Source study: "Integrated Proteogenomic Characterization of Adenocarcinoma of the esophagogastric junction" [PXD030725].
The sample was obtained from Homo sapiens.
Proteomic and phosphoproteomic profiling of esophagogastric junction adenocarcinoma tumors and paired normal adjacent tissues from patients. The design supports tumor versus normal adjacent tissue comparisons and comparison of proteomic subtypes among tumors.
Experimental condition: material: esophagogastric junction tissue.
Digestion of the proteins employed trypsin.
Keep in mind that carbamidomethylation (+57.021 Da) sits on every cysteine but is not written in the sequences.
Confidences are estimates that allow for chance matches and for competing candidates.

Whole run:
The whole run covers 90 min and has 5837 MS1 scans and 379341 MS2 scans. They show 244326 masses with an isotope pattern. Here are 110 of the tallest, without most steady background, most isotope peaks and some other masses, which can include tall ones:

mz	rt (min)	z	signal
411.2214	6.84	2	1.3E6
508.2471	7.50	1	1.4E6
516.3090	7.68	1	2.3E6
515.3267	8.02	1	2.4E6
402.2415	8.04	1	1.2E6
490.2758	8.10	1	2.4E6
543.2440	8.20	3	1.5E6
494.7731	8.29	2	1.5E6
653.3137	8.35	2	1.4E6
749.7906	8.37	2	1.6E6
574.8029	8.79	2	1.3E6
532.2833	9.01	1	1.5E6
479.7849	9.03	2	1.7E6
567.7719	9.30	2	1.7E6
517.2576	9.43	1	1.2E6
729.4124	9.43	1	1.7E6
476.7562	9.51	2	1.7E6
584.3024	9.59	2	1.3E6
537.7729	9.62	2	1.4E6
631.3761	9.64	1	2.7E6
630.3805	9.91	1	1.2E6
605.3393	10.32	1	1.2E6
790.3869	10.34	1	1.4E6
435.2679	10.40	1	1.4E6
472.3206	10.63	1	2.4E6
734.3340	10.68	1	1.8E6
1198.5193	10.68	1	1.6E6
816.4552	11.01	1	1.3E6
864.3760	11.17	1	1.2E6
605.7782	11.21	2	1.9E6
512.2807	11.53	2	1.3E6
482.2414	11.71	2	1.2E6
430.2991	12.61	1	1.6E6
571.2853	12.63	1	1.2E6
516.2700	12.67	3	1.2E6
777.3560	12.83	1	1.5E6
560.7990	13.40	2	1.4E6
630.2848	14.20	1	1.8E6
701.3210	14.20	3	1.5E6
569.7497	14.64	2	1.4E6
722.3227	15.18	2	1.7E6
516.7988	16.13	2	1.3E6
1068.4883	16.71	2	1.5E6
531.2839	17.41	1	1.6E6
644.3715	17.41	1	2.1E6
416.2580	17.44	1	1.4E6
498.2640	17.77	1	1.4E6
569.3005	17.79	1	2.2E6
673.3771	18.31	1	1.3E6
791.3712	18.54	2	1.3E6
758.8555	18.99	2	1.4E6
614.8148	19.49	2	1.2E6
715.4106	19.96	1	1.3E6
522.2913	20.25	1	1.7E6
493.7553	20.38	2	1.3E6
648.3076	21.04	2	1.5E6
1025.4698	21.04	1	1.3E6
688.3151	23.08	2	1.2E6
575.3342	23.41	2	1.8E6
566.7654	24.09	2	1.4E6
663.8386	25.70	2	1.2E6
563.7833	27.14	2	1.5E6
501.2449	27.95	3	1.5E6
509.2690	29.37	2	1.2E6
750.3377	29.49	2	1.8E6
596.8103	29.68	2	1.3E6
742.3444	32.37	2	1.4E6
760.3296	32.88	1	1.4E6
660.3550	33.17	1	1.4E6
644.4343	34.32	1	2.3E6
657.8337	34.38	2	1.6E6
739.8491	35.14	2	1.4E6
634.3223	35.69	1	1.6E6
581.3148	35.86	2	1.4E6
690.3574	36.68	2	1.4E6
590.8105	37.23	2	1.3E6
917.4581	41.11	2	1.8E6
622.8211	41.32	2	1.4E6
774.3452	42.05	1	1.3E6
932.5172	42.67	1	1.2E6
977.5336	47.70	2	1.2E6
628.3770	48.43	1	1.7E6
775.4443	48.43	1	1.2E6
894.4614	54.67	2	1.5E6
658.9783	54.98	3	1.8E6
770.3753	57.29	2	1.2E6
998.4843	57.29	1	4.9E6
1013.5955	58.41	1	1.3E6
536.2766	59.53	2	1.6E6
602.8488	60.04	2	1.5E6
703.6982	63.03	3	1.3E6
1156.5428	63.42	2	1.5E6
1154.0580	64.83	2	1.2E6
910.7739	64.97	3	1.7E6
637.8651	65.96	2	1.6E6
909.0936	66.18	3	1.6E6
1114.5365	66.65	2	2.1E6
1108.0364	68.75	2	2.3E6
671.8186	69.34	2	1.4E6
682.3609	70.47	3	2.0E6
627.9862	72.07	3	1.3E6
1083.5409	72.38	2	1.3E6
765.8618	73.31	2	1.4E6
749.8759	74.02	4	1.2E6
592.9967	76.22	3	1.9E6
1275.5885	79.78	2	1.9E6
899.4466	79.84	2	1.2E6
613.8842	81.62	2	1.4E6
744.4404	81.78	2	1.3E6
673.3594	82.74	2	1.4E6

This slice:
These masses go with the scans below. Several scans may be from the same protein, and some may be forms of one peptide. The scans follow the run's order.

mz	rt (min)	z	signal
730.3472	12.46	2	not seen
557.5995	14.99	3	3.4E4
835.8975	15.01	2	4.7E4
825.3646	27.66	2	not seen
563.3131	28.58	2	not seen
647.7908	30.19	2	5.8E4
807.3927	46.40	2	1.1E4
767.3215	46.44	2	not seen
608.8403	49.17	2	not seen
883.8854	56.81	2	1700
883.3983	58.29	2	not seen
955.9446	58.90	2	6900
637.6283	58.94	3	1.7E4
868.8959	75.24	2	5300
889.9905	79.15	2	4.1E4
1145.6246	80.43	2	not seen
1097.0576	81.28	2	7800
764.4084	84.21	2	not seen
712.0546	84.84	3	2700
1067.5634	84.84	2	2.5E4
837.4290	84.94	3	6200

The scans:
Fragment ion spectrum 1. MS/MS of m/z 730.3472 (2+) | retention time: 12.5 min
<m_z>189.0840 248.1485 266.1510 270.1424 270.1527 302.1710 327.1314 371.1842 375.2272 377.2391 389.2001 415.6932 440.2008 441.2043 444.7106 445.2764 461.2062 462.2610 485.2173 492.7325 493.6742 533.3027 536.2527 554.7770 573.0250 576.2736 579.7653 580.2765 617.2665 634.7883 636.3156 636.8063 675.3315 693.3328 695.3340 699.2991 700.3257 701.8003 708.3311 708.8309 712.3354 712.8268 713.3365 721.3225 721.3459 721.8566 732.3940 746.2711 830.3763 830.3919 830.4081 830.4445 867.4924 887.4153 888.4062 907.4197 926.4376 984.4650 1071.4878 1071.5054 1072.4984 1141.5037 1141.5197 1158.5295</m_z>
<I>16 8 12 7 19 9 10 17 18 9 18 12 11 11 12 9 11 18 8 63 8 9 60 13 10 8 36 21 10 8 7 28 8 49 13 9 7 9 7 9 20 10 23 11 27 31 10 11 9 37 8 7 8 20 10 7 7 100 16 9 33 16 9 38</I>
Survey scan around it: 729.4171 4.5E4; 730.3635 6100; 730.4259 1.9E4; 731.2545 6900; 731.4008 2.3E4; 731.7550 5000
Interpreted peaks: [(189.0840, "b2"), (302.1710, "b3"), (389.2001, "b4"), (415.6932, "y7++"), (462.2610, "y4"), (492.7325, "y9++"), (533.3027, "y5"), (536.2527, "y10++"), (579.7653, "y11++"), (636.3156, "y12++"), (675.3315, "y6-H2O"), (693.3328, "y6"), (721.3459, "p-H2O++"), (830.3919, "y7"), (887.4153, "y8"), (984.4650, "y9"), (1071.5054, "y10"), (1141.5037, "y11-NH3"), (1158.5295, "y11")]
Peptide call: STISSPGHCASLSR, almost certain
Source protein: Regenerating islet-derived protein 3-alpha (REG3A, Q06141)

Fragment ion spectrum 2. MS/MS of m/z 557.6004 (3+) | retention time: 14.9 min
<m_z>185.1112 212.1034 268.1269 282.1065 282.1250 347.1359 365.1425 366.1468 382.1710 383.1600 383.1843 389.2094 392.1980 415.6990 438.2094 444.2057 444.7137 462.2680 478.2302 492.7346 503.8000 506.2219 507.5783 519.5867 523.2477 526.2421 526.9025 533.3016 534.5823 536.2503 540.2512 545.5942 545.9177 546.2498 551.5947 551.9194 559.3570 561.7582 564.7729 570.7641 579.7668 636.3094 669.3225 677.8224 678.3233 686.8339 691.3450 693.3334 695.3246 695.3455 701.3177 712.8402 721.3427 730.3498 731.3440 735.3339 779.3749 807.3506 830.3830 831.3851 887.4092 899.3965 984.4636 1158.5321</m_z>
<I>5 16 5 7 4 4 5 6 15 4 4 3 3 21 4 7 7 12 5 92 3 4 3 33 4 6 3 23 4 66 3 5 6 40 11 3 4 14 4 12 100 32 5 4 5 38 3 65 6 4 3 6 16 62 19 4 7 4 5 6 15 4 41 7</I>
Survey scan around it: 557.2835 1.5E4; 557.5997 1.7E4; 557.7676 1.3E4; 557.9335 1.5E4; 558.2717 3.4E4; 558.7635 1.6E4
Compared with scan 1, this peptide measures about 211.10 Da heavier. Recurring here: that scan's y7++, y8, y9, y9++, y10++, y11, y11++ and y12++.
Interpreted peaks: [(212.1034, "b2"), (282.1065, "b3-NH3"), (382.1710, "b4-H2O"), (383.1600, "b4-NH3"), (415.6990, "y7++"), (444.2057, "y8++"), (462.2680, "y4"), (492.7346, "y9++"), (519.5867, "y15+++"), (533.3016, "y5"), (536.2503, "y10++"), (551.5947, "p-H2O+++"), (551.9194, "p-NH3+++"), (570.7641, "y11-H2O++"), (579.7668, "y11++"), (636.3094, "y12++"), (669.3225, "b7-H2O"), (677.8224, "y13-H2O++"), (678.3233, "y13-NH3++"), (686.8339, "y13++"), (693.3334, "y6"), (721.3427, "y14-H2O++"), (730.3498, "y14++"), (830.3830, "y7"), (831.3851, "y7 13C"), (887.4092, "y8"), (984.4636, "y9"), (1158.5321, "y11")]
Peptide call: NPSTISSPGHCASLSR, almost certain
Source protein: Regenerating islet-derived protein 3-alpha (REG3A, Q06141)

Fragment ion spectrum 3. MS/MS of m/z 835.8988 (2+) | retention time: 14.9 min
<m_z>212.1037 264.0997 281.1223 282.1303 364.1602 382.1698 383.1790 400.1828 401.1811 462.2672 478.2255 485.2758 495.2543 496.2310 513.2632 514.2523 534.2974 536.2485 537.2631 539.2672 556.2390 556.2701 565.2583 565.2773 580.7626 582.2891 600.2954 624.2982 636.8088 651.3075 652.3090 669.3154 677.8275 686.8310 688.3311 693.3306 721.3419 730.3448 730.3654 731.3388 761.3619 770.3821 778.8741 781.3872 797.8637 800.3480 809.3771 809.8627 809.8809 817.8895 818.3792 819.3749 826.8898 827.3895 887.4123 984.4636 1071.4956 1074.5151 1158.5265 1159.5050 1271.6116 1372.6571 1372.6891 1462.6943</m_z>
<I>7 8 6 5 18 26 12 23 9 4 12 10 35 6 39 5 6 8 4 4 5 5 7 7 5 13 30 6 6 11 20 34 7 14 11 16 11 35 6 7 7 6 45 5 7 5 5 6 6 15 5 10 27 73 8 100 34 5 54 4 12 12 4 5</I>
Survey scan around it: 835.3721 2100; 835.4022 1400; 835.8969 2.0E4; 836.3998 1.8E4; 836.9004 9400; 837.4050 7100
The same neutral mass as scan 2, in a different charge state and at about the same time. The peaks in common include that scan's y4, y6, y8, y9, y10++, y11, y13++ and y14++.
Interpreted peaks: [(212.1037, "b2"), (281.1223, "b3-H2O"), (382.1698, "b4-H2O"), (400.1828, "b4"), (462.2672, "y4"), (495.2543, "b5-H2O"), (513.2632, "b5"), (536.2485, "y10++"), (582.2891, "b6-H2O"), (600.2954, "b6"), (669.3154, "b7-H2O"), (677.8275, "y13-H2O++"), (686.8310, "y13++"), (693.3306, "y6"), (721.3419, "y14-H2O++"), (730.3448, "y14++"), (778.8741, "y15++"), (826.8898, "p-H2O++"), (827.3895, "p-NH3++"), (887.4123, "y8"), (984.4636, "y9"), (1071.4956, "y10"), (1158.5265, "y11"), (1271.6116, "y12"), (1372.6571, "y13")]
Peptide call: NPSTISSPGHCASLSR, almost certain
Source protein: Regenerating islet-derived protein 3-alpha (REG3A, Q06141)

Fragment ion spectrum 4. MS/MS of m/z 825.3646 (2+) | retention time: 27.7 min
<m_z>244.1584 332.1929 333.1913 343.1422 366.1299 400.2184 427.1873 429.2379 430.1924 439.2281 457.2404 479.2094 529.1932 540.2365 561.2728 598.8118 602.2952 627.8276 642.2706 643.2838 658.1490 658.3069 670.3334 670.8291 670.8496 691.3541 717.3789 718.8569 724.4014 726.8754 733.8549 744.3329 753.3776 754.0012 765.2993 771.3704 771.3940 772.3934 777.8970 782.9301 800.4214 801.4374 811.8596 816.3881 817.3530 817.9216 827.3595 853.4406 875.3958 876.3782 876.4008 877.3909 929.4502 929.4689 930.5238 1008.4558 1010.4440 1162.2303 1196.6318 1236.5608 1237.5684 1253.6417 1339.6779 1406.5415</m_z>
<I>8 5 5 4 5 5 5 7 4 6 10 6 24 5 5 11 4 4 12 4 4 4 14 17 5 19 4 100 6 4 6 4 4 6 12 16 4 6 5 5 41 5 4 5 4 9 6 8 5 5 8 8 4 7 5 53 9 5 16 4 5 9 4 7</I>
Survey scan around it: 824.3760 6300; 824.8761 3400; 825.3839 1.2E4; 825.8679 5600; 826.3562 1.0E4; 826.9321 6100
Interpreted peaks: [(529.1932, "b4"), (561.2728, "y10++"), (642.2706, "b5"), (876.3782, "b7"), (1008.4558, "y9"), (1236.5608, "y11"), (1237.5684, "y11 13C"), (1406.5415, "b12")]
Peptide call: YSYDIPHTCGPDPK, more likely than not
Source protein: Alpha-mannosidase 2 (MAN2A1, Q16706), if the peptide is right

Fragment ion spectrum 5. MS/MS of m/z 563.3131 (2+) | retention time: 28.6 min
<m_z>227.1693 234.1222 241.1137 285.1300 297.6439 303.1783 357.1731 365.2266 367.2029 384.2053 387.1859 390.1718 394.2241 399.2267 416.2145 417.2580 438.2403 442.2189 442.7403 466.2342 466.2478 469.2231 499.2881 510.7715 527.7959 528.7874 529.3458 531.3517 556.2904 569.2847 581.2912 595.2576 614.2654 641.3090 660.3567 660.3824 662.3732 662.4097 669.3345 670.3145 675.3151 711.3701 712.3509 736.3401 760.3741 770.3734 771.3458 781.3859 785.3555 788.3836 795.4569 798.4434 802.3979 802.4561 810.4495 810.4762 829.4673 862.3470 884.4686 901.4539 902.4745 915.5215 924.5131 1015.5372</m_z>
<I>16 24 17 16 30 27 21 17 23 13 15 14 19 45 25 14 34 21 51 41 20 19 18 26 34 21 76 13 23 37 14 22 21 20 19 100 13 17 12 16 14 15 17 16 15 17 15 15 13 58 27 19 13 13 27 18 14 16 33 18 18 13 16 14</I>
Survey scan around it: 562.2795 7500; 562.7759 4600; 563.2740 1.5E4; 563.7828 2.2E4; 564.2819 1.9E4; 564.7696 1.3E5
Interpreted peaks: [(303.1783, "y2"), (399.2267, "y6++"), (442.7403, "y7++"), (466.2342, "b5"), (469.2231, "internal-LSHM"), (499.2881, "y8++"), (527.7959, "y9++"), (529.3458, "y4"), (660.3824, "y5"), (884.4686, "y7")]
Peptide call: AGLSHMLIQR, almost certain
Source protein: Alpha-mannosidase 2 (MAN2A1, Q16706)

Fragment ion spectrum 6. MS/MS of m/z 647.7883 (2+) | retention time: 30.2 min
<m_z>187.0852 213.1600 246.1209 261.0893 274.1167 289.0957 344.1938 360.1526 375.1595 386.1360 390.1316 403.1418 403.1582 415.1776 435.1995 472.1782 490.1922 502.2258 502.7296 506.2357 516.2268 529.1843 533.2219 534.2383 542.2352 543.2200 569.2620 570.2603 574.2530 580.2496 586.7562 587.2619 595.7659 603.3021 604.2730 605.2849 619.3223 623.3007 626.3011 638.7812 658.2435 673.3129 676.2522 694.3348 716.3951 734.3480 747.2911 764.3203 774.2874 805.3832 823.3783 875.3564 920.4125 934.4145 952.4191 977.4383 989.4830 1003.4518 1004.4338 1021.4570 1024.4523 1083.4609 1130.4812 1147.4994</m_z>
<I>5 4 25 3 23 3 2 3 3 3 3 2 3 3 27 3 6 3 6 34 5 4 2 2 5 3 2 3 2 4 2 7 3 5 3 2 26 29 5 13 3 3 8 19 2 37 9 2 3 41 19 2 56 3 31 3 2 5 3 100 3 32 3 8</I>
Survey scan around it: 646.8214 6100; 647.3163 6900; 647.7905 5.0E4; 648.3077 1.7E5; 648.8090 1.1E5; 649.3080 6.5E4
Interpreted peaks: [(246.1209, "a2"), (274.1167, "b2"), (289.0957, "internal-CQ"), (375.1595, "b3"), (403.1418, "internal-TDAD"), (403.1582, "internal-WTD"), (415.1776, "internal-DADL"), (435.1995, "y3"), (472.1782, "b4-H2O"), (490.1922, "b4"), (502.2258, "y9-H2O++"), (506.2357, "y4"), (543.2200, "b5-H2O"), (595.7659, "y10-NH3++"), (604.2730, "y10++"), (619.3223, "y5"), (638.7812, "p-H2O++"), (658.2435, "b6-H2O"), (676.2522, "b6"), (734.3480, "y6"), (805.3832, "y7"), (920.4125, "y8"), (1003.4518, "y9-H2O"), (1004.4338, "y9-NH3"), (1021.4570, "y9")]
Peptide call: SWTDADLACQK, almost certain
Source protein: Regenerating islet-derived protein 3-alpha (REG3A, Q06141)

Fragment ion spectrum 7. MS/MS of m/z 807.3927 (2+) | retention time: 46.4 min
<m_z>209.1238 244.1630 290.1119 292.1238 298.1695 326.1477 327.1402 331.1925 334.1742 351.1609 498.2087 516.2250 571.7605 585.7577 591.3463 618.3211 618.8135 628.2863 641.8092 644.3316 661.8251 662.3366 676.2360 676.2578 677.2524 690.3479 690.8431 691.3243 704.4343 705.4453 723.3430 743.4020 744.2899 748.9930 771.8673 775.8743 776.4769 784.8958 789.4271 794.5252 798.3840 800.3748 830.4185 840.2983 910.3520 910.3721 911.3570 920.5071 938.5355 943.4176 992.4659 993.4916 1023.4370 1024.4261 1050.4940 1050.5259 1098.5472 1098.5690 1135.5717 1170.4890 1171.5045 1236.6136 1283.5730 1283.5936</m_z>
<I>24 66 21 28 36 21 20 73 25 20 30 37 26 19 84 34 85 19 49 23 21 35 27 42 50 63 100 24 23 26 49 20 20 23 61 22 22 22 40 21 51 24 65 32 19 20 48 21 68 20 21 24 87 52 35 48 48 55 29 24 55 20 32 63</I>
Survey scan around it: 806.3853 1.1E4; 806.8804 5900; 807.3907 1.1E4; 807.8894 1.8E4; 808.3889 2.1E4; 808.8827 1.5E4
Interpreted peaks: [(244.1630, "y2"), (292.1238, "b3"), (331.1925, "y3"), (498.2087, "b5-H2O"), (516.2250, "b5"), (585.7577, "b10++"), (591.3463, "y5"), (618.3211, "y10++"), (661.8251, "y11++"), (676.2578, "b6"), (690.3479, "y12++"), (690.8431, "y12++ 13C"), (704.4343, "y6"), (771.8673, "y13++"), (798.3840, "p-H2O++"), (910.3520, "b8"), (920.5071, "y8-H2O"), (938.5355, "y8"), (1023.4370, "b9"), (1098.5690, "y9"), (1170.4890, "b10"), (1283.5936, "b11")]
Peptide call: AYGSHCYALFLSPK, almost certain
Source protein: Regenerating islet-derived protein 3-alpha (REG3A, Q06141)

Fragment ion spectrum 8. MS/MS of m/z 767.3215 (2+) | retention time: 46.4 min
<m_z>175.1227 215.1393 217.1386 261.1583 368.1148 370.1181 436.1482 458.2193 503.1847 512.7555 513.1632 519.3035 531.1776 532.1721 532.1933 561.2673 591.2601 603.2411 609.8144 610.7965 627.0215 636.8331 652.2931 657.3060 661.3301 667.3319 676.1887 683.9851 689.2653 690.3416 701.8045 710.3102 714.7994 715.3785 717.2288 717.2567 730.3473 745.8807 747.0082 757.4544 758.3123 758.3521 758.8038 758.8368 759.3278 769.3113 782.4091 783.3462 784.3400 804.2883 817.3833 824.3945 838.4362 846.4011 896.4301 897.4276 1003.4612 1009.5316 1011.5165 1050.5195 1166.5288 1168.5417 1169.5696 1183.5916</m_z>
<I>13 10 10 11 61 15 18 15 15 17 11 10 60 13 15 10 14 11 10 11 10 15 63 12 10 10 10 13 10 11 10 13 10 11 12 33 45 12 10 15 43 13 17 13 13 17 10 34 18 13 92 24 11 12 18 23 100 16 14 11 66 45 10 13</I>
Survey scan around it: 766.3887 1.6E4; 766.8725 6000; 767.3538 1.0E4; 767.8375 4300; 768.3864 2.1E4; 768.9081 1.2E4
Interpreted peaks: [(368.1148, "b3"), (503.1847, "a4"), (513.1632, "b4-H2O"), (531.1776, "b4"), (652.2931, "y10++"), (689.2653, "a5"), (717.2567, "b5"), (730.3473, "y6"), (758.3123, "p-H2O++"), (758.8038, "p-NH3++"), (804.2883, "b6"), (817.3833, "y7"), (1003.4612, "y8"), (1166.5288, "y9")]
Peptide call: DDHYWSGYFTSR, highly likely
Source protein: Alpha-mannosidase 2 (MAN2A1, Q16706)

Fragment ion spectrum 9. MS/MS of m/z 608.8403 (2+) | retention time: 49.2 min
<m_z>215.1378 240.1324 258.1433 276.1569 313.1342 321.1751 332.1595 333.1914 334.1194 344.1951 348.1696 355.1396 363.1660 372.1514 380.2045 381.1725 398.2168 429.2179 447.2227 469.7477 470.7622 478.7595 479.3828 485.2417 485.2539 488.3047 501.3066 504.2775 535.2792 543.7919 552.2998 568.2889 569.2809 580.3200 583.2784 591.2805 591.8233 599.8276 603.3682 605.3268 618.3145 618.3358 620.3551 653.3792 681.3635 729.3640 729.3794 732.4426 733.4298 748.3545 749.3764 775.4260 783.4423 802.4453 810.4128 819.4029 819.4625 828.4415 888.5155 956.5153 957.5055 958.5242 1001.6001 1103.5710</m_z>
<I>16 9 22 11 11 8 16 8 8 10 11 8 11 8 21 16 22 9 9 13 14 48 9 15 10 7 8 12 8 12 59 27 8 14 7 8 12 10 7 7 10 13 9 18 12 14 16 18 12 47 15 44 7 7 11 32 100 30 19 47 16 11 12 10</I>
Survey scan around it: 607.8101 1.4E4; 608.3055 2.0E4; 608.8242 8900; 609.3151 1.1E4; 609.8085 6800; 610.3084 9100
Interpreted peaks: [(258.1433, "y2-H2O"), (276.1569, "y2"), (380.2045, "b3-H2O"), (398.2168, "b3"), (478.7595, "y8++"), (485.2539, "b4"), (488.3047, "y4"), (543.7919, "y9-NH3++"), (552.2998, "y9++"), (580.3200, "b5-H2O"), (599.8276, "p-H2O++"), (729.3794, "b6"), (732.4426, "y6"), (802.4453, "y7-NH3"), (819.4625, "y7"), (828.4415, "b7"), (956.5153, "y8"), (1103.5710, "y9")]
Peptide call: LFHSLMVLEK, almost certain
Source protein: Alpha-mannosidase 2 (MAN2A1, Q16706)

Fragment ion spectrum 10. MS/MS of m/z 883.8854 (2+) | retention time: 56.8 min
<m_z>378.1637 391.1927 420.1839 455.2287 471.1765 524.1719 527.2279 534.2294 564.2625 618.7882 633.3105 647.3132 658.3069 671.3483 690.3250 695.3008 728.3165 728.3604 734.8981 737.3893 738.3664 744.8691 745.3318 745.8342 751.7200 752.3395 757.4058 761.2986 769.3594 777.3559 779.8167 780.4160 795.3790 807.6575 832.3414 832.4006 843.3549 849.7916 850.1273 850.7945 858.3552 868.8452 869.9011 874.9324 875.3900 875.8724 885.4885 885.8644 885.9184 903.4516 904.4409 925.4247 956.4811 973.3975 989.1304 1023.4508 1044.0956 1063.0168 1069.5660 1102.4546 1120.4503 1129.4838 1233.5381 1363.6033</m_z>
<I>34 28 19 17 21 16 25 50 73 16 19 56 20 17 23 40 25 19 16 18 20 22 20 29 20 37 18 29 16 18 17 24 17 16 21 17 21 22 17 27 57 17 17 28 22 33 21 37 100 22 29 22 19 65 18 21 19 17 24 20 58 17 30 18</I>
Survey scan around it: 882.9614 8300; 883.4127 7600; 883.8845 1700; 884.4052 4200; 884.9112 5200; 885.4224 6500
Interpreted peaks: [(420.1839, "internal-YQQ"), (534.2294, "b4"), (564.2625, "y5"), (647.3132, "b5"), (695.3008, "y6"), (745.3318, "y12++"), (745.8342, "y12++ 13C"), (777.3559, "b6-NH3"), (858.3552, "y7"), (875.3900, "p-NH3++"), (973.3975, "y8"), (1102.4546, "y9-H2O"), (1120.4503, "y9"), (1233.5381, "y10")]
Peptide call: NYQQLFDYMN[Deamidated]SQSK, about even or NYQQLFDYMNSQ[Deamidated]SK, less likely
The site of the modification is ambiguous.
Source protein: Alpha-mannosidase 2 (MAN2A1, Q16706)

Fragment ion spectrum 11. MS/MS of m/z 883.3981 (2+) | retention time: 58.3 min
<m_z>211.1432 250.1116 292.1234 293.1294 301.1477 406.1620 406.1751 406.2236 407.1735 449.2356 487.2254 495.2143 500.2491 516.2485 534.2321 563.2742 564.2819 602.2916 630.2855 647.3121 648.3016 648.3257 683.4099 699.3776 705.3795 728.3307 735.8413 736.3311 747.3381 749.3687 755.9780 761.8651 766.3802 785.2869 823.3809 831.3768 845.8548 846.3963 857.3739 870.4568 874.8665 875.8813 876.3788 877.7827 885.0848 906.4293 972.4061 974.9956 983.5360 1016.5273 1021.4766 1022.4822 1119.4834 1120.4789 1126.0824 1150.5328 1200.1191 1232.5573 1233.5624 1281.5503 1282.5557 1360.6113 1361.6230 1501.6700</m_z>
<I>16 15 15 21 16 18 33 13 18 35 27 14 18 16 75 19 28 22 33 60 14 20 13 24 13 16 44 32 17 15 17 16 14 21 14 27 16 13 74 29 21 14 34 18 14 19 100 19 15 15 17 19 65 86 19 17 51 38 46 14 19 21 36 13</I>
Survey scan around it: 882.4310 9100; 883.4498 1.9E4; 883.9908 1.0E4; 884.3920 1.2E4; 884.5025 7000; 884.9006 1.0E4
Interpreted peaks: [(406.1751, "b3"), (449.2356, "y4"), (534.2321, "b4"), (563.2742, "y5"), (630.2855, "b5-NH3"), (647.3121, "b5"), (735.8413, "y12-H2O++"), (736.3311, "y12-NH3++"), (857.3739, "y7"), (874.8665, "p-NH3++"), (972.4061, "y8"), (1119.4834, "y9"), (1120.4789, "y9 13C"), (1232.5573, "y10"), (1233.5624, "y10 13C"), (1360.6113, "y11")]
Peptide call: NYQQLFDYMNSQSK, almost certain
Source protein: Alpha-mannosidase 2 (MAN2A1, Q16706)

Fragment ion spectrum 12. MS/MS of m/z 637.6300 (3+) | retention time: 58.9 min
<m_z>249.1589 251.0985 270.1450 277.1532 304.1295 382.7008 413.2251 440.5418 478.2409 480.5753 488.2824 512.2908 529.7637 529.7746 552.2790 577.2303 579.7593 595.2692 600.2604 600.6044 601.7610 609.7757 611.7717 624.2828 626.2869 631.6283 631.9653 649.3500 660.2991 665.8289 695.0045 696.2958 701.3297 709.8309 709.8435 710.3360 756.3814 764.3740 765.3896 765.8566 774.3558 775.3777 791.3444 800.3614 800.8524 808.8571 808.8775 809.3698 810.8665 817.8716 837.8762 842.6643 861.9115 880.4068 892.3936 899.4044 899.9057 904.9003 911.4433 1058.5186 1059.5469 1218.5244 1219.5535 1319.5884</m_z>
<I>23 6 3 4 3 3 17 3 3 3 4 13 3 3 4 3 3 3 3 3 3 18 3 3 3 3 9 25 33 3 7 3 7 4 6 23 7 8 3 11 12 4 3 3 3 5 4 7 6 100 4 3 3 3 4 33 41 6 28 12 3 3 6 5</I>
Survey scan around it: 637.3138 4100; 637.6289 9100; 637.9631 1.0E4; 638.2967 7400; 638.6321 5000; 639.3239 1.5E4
Interpreted peaks: [(249.1589, "a2"), (277.1532, "b2"), (413.2251, "y3"), (512.2908, "y4"), (529.7637, "y8++"), (609.7757, "y9++"), (631.6283, "p-H2O+++"), (631.9653, "p-NH3+++"), (649.3500, "y5"), (660.2991, "y10++"), (701.3297, "y11-NH3++"), (709.8309, "y11++"), (764.3740, "y6"), (774.3558, "y12++"), (791.3444, "b13-H2O++"), (800.3614, "b13++"), (808.8775, "y13-H2O++"), (809.3698, "y13-NH3++"), (817.8716, "y13++"), (899.4044, "y14++"), (899.9057, "y14++ 13C"), (911.4433, "y7"), (1058.5186, "y8"), (1218.5244, "y9"), (1319.5884, "y10")]
Peptide call: IYSEVTCFFDHVTHR, almost certain
Source protein: Alpha-mannosidase 2 (MAN2A1, Q16706)

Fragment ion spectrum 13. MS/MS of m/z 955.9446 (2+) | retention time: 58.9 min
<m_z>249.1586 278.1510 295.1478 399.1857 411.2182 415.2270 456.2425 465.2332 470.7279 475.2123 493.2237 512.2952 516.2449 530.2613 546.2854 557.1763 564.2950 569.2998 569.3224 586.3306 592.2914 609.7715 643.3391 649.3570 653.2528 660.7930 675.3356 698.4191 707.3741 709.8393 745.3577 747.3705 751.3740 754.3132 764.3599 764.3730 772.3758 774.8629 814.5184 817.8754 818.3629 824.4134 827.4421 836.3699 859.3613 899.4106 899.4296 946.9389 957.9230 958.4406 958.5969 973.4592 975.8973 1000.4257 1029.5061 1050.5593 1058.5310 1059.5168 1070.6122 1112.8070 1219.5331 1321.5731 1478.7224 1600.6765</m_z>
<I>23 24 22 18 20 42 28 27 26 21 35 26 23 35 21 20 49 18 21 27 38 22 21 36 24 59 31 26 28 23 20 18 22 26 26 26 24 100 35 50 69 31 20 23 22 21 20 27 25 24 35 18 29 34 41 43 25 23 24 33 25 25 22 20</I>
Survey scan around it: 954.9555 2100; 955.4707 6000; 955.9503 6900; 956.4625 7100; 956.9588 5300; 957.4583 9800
Same neutral mass as scan 12, in a different charge state and at about the same time. Recurring here: that scan's y4, y5, y6, y8, y9++, y11++, y13++ and y14++.
Interpreted peaks: [(249.1586, "a2"), (295.1478, "y2-NH3"), (465.2332, "a4"), (475.2123, "b4-H2O"), (493.2237, "b4"), (512.2952, "y4"), (592.2914, "b5"), (609.7715, "y9++"), (649.3570, "y5"), (675.3356, "b6-H2O"), (709.8393, "y11++"), (764.3730, "y6"), (817.8754, "y13++"), (899.4106, "y14++"), (946.9389, "p-H2O++"), (1000.4257, "b8"), (1058.5310, "y8")]
Peptide call: IYSEVTCFFDHVTHR, almost certain
Source protein: Alpha-mannosidase 2 (MAN2A1, Q16706)

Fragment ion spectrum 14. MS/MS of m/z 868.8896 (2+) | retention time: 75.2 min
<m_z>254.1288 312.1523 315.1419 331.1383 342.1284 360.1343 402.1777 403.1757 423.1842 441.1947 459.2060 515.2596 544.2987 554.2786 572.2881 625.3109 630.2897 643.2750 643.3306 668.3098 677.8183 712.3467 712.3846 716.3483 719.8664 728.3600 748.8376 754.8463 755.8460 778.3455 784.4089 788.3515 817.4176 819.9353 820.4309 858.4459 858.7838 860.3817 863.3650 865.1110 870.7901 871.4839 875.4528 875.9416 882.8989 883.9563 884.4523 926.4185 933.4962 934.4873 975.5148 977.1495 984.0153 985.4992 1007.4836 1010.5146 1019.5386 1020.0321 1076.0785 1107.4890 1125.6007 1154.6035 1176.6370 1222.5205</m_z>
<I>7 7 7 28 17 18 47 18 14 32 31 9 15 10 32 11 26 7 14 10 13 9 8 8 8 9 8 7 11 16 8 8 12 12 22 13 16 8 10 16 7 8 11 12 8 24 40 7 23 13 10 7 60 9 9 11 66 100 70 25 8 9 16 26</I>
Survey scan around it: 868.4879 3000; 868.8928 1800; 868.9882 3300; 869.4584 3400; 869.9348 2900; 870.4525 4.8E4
Interpreted peaks: [(331.1383, "b3"), (402.1777, "b4"), (423.1842, "y8-H2O++"), (515.2596, "b5"), (630.2897, "b6"), (668.3098, "y12++"), (778.3455, "b15++"), (788.3515, "y7-H2O"), (860.3817, "p-NH3++"), (863.3650, "y8"), (1107.4890, "y10"), (1222.5205, "y11")]
Peptide call: SGWAIDPFGHSPTMAY, more likely than not
Source protein: Alpha-mannosidase 2 (MAN2A1, Q16706), if the peptide is right

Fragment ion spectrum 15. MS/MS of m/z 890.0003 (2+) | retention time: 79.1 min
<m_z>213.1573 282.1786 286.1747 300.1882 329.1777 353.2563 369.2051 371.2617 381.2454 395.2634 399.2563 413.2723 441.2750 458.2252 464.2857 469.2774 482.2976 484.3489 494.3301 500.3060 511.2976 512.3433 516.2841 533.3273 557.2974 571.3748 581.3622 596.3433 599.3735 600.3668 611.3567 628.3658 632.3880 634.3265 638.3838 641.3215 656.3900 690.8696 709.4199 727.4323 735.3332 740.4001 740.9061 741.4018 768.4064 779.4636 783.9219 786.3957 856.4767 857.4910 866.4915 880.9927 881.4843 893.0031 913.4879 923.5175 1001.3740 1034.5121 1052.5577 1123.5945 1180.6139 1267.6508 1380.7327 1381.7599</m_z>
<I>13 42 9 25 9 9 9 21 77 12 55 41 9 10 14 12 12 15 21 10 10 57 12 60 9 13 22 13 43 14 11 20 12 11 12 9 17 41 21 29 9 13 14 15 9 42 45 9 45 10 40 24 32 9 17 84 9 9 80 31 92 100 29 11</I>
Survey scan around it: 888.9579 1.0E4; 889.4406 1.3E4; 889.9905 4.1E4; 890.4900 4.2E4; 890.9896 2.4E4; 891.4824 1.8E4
Interpreted peaks: [(213.1573, "b2"), (282.1786, "b3-H2O"), (286.1747, "internal-VSV"), (300.1882, "b3"), (329.1777, "internal-LSGA"), (371.2617, "a4"), (381.2454, "b4-H2O"), (399.2563, "b4"), (484.3489, "a5"), (494.3301, "b5-H2O"), (512.3433, "b5"), (533.3273, "y5"), (571.3748, "a6"), (581.3622, "b6-H2O"), (599.3735, "b6"), (632.3880, "y6"), (634.3265, "y13++"), (638.3838, "b7-H2O"), (656.3900, "b7"), (690.8696, "y14++"), (709.4199, "b8-H2O"), (727.4323, "b8"), (740.4001, "y15++"), (740.9061, "y15++ 13C"), (741.4018, "y15++ 13C2"), (779.4636, "y7"), (783.9219, "y16++"), (856.4767, "b9"), (866.4915, "y8"), (880.9927, "p-H2O++"), (881.4843, "p-NH3++"), (913.4879, "b10"), (923.5175, "y9"), (1052.5577, "y10"), (1123.5945, "y11"), (1180.6139, "y12"), (1267.6508, "y13"), (1380.7327, "y14")]
Peptide call: LVSVLSGAEGSFVSSLVK, almost certain
Source protein: Regenerating islet-derived protein 3-alpha (REG3A, Q06141)

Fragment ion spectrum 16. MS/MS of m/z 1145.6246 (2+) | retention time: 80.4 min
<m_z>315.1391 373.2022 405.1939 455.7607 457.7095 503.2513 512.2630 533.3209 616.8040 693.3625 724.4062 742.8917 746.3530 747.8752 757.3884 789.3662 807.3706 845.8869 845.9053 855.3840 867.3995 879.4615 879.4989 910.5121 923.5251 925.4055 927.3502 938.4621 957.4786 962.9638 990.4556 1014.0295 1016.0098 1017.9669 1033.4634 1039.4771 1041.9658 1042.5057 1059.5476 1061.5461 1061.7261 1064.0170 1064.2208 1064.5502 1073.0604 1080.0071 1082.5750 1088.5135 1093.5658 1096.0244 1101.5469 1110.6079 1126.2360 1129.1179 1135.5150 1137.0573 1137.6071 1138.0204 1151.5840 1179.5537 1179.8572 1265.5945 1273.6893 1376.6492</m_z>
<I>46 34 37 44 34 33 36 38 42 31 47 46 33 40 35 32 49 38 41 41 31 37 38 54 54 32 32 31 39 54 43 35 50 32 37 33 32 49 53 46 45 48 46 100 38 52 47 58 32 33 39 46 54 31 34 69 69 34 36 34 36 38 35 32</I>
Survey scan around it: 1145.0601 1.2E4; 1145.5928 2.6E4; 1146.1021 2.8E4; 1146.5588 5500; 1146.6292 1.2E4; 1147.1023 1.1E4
Compared with scan 15, the neutral mass is about 511.25 Da heavier. Recurring here: that scan's y5 and y9. Shifted by that mass: scan 15's b2 to 724.4062 (b7 here), b4 to 910.5121 (b9 here), b6 to 1110.6079 (b11 here).
Interpreted peaks: [(512.2630, "b5"), (533.3209, "y5"), (724.4062, "b7"), (747.8752, "b16-NH3++"), (879.4615, "b18++"), (910.5121, "b9"), (923.5251, "y9"), (957.4786, "b20-H2O++"), (1014.0295, "b21-H2O++"), (1110.6079, "b11")]
Peptide call: RPSGNLVSVLSGAEGSFVSSLVK, highly likely
Source protein: Regenerating islet-derived protein 3-alpha (REG3A, Q06141)

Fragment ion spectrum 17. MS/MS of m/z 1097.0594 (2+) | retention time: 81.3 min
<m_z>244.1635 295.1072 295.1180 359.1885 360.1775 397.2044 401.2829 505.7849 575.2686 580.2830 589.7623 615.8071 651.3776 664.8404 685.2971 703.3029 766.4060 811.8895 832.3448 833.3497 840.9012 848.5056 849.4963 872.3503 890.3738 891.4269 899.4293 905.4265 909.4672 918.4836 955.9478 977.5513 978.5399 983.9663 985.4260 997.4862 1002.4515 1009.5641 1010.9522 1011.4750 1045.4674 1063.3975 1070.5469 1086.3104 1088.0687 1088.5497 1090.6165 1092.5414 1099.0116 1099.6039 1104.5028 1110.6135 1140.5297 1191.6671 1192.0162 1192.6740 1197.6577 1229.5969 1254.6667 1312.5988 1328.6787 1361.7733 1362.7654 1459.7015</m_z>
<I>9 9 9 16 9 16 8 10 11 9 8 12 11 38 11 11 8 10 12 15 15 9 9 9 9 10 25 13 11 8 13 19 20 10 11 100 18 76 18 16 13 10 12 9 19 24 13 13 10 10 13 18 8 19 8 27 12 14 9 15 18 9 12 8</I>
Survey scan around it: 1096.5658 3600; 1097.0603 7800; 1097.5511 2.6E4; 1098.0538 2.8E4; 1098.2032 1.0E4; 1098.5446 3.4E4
Interpreted peaks: [(401.2829, "y3"), (685.2971, "b6-H2O"), (703.3029, "b6"), (832.3448, "b7"), (848.5056, "y7"), (872.3503, "b8-NH3"), (909.4672, "y16-NH3++"), (977.5513, "y8"), (985.4260, "b9-NH3"), (1002.4515, "b9"), (1088.0687, "p-H2O++"), (1088.5497, "p-NH3++"), (1090.6165, "y9"), (1191.6671, "y10"), (1192.6740, "y10 13C"), (1361.7733, "y12"), (1362.7654, "y12 13C")]
Peptide call: NMINTEEGITLENSFVLLR, highly likely
Source protein: Alpha-mannosidase 2 (MAN2A1, Q16706)

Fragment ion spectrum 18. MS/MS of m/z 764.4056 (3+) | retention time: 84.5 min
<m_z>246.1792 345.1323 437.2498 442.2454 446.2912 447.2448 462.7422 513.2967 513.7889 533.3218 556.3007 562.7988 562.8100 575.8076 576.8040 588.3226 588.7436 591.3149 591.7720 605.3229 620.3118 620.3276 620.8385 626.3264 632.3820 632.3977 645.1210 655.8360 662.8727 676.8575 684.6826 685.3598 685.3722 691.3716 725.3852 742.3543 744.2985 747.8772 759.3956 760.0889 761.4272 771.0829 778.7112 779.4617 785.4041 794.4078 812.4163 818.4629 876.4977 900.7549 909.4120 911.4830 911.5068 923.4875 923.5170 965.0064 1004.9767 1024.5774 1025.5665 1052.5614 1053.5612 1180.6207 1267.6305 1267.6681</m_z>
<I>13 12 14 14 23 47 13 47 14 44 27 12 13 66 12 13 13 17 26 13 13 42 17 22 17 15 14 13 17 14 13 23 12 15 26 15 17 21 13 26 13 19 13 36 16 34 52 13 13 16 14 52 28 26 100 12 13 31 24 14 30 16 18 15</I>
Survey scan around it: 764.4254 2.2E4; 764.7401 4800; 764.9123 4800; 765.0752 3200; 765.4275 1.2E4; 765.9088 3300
Compared with scan 16, this peptide measures about 0.96 Da heavier. Shared peaks include that scan's y5 and y9. Shifted by that mass: scan 16's b9 to 911.4830.
Interpreted peaks: [(246.1792, "y2"), (446.2912, "y4"), (447.2448, "b9-H2O++"), (533.3218, "y5"), (556.3007, "b11++"), (575.8076, "b12-H2O++"), (620.3276, "b13++"), (626.3264, "b6"), (632.3977, "y6"), (725.3852, "b7"), (747.8772, "b16-H2O++"), (779.4617, "y7"), (794.4078, "b8-H2O"), (812.4163, "b8"), (911.4830, "b9"), (923.4875, "b19++"), (923.5170, "y9"), (1024.5774, "b10"), (1052.5614, "y10"), (1180.6207, "y12"), (1267.6681, "y13")]
Peptide call: RPSGN[Deamidated]LVSVLSGAEGSFVSSLVK, highly likely
Source protein: Regenerating islet-derived protein 3-alpha (REG3A, Q06141)

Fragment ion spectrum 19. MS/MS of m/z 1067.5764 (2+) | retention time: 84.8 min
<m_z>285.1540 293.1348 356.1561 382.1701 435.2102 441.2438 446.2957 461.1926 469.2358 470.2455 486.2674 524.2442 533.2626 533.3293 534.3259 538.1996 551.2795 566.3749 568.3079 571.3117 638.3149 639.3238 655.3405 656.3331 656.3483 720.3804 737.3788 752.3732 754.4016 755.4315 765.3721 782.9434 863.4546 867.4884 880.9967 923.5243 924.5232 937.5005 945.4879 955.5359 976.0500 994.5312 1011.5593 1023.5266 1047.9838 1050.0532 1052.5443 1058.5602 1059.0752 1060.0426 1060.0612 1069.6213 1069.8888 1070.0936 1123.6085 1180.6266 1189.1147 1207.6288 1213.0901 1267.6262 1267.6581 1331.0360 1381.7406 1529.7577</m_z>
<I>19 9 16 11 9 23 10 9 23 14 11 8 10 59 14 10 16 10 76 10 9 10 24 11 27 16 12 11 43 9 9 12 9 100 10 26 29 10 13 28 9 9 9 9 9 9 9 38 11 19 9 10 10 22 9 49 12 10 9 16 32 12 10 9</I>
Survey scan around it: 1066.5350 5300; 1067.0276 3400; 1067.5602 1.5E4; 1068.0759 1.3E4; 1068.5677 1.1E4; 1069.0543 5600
Against scan 16, this peptide measures about 156.10 Da lighter. Recurring here: that scan's y5 and y9. Shifted by that mass: that scan's b7 to 568.3079 (b6 here), b9 to 754.4016 (b8 here).
Interpreted peaks: [(285.1540, "internal-GNL"), (356.1561, "b4"), (441.2438, "a5"), (446.2957, "y4"), (469.2358, "b5"), (533.3293, "y5"), (551.2795, "b6-NH3"), (568.3079, "b6"), (638.3149, "b7-NH3"), (655.3405, "b7"), (737.3788, "b8-NH3"), (754.4016, "b8"), (867.4884, "b9"), (880.9967, "y18-H2O++"), (923.5243, "y9"), (924.5232, "y9 13C"), (937.5005, "b10-NH3"), (994.5312, "b11-NH3"), (1011.5593, "b11"), (1052.5443, "y10"), (1058.5602, "p-H2O++"), (1059.0752, "p-NH3++"), (1123.6085, "y11"), (1180.6266, "y12"), (1267.6581, "y13")]
Peptide call: PSGNLVSVLSGAEGSFVSSLVK, almost certain
Source protein: Regenerating islet-derived protein 3-alpha (REG3A, Q06141)

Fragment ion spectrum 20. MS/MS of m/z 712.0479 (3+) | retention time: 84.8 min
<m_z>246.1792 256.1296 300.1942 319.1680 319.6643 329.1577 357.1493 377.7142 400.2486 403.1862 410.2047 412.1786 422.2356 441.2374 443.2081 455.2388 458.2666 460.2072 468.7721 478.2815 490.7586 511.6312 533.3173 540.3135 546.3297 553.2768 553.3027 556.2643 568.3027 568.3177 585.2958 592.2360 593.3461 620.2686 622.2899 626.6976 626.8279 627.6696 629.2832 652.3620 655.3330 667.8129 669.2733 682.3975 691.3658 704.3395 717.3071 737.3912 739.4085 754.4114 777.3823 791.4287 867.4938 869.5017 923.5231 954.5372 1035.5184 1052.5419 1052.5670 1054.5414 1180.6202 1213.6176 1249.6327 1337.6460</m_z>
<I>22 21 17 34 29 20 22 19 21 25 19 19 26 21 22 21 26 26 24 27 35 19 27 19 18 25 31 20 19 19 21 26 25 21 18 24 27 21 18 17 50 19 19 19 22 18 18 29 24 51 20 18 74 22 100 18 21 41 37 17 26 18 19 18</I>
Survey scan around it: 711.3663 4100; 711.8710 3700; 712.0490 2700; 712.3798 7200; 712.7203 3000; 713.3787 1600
The same neutral mass as scan 19, in a different charge state and at about the same time. The peaks in common include scan 19's b6, b7, b8, b9, y9, y10 and y12.
Interpreted peaks: [(246.1792, "y2"), (300.1942, "internal-LVS"), (540.3135, "a6"), (553.3027, "y11-H2O++"), (568.3027, "b6"), (655.3330, "b7"), (737.3912, "b8-NH3"), (754.4114, "b8"), (867.4938, "b9"), (923.5231, "y9"), (954.5372, "b10"), (1035.5184, "y10-NH3"), (1052.5670, "y10"), (1180.6202, "y12"), (1249.6327, "y13-H2O"), (1337.6460, "b15-H2O")]
Peptide call: PSGNLVSVLSGAEGSFVSSLVK, highly likely
Source protein: Regenerating islet-derived protein 3-alpha (REG3A, Q06141)

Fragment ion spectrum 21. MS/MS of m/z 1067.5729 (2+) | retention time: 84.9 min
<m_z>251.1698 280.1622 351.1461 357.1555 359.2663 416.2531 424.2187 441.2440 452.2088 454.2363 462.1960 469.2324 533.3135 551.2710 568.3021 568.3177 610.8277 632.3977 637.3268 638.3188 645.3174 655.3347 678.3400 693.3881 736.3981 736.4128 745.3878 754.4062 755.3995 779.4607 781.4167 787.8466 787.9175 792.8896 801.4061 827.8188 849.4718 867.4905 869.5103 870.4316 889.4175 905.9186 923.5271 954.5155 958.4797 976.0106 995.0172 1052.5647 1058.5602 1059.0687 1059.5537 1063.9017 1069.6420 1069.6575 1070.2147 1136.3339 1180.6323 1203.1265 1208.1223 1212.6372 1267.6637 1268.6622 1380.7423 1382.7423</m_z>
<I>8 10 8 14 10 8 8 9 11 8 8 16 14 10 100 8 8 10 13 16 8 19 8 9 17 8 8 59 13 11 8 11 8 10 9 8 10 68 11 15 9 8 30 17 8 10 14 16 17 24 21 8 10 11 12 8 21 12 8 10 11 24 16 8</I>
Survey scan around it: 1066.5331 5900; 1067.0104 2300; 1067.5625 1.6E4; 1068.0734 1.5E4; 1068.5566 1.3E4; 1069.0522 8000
The same precursor as scan 19 and at about the same time. Recurring here: scan 19's b6, b7, b8, b9, y9, y10, y12 and y13.
Interpreted peaks: [(359.2663, "y3"), (441.2440, "a5"), (452.2088, "b5-NH3"), (469.2324, "b5"), (568.3021, "b6"), (632.3977, "y6"), (637.3268, "b7-H2O"), (638.3188, "b7-NH3"), (655.3347, "b7"), (736.3981, "b8-H2O"), (754.4062, "b8"), (779.4607, "y7"), (849.4718, "b9-H2O"), (867.4905, "b9"), (923.5271, "y9"), (954.5155, "b10"), (1052.5647, "y10"), (1058.5602, "p-H2O++"), (1059.0687, "p-NH3++"), (1180.6323, "y12"), (1267.6637, "y13"), (1268.6622, "b14"), (1380.7423, "y14")]
Peptide call: PSGNLVSVLSGAEGSFVSSLVK, almost certain
Source protein: Regenerating islet-derived protein 3-alpha (REG3A, Q06141)

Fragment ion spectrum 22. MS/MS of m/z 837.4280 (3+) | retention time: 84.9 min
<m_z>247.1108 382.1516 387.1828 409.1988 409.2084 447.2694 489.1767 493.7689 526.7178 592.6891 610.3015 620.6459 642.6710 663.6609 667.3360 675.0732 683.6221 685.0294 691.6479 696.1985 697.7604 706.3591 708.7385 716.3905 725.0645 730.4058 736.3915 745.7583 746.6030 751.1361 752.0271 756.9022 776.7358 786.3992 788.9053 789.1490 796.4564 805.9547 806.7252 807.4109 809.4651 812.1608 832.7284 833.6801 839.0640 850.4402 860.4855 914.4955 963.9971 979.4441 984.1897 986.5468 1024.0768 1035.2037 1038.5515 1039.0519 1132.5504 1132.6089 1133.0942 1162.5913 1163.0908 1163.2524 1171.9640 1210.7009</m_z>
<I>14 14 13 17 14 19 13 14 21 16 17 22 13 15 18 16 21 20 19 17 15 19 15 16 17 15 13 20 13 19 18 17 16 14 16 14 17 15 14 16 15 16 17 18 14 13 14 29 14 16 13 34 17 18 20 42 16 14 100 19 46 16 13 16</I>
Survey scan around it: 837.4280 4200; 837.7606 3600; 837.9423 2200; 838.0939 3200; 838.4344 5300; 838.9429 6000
Interpreted peaks: [(247.1108, "y2"), (788.9053, "y14++"), (807.4109, "y7"), (1132.6089, "b21++"), (1162.5913, "y21++"), (1163.0908, "y21++ 13C")]
Peptide call: SVSYPSLLSHITSSLMNHPVIPM, about even
Source protein: Alpha-mannosidase 2 (MAN2A1, Q16706), if the peptide is right

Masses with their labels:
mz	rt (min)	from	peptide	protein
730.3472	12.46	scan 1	STISSPGHCASLSR	REG3A
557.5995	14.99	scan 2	NPSTISSPGHCASLSR	REG3A
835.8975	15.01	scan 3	NPSTISSPGHCASLSR	REG3A
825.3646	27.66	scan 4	YSYDIPHTCGPDPK (uncertain)	MAN2A1, if the peptide is right
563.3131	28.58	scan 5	AGLSHMLIQR	MAN2A1
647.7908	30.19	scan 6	SWTDADLACQK	REG3A
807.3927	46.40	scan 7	AYGSHCYALFLSPK	REG3A
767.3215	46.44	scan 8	DDHYWSGYFTSR	MAN2A1
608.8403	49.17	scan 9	LFHSLMVLEK	MAN2A1
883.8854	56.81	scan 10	NYQQLFDYMN[Deamidated]SQSK (site uncertain)	MAN2A1
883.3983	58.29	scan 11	NYQQLFDYMNSQSK	MAN2A1
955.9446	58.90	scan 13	IYSEVTCFFDHVTHR	MAN2A1
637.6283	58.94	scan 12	IYSEVTCFFDHVTHR	MAN2A1
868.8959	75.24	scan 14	SGWAIDPFGHSPTMAY (uncertain)	MAN2A1, if the peptide is right
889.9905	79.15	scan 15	LVSVLSGAEGSFVSSLVK	REG3A
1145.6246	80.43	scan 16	RPSGNLVSVLSGAEGSFVSSLVK	REG3A
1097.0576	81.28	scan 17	NMINTEEGITLENSFVLLR	MAN2A1
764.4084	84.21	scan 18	RPSGN[Deamidated]LVSVLSGAEGSFVSSLVK	REG3A
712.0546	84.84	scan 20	PSGNLVSVLSGAEGSFVSSLVK	REG3A
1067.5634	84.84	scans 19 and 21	PSGNLVSVLSGAEGSFVSSLVK	REG3A
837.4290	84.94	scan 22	SVSYPSLLSHITSSLMNHPVIPM (only a guess)	MAN2A1, if the peptide is right

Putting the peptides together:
- Scans 1, 2, 3, 6, 7, 15, 16, 18, 19, 20 and 21: 7 peptides of Regenerating islet-derived protein 3-alpha (REG3A, Q06141). These scans cover residues 46-93 and 136-151 of its 175 residues.
- Scans 5, 8, 9, 10, 11, 12, 13 and 17: 6 peptides of Alpha-mannosidase 2 (MAN2A1, Q16706). These scans cover residues 304-313, 441-454, 500-511, 588-597, 750-768 and 834-848 of its 1144 residues. Scans 4, 14 and 22 may belong here too.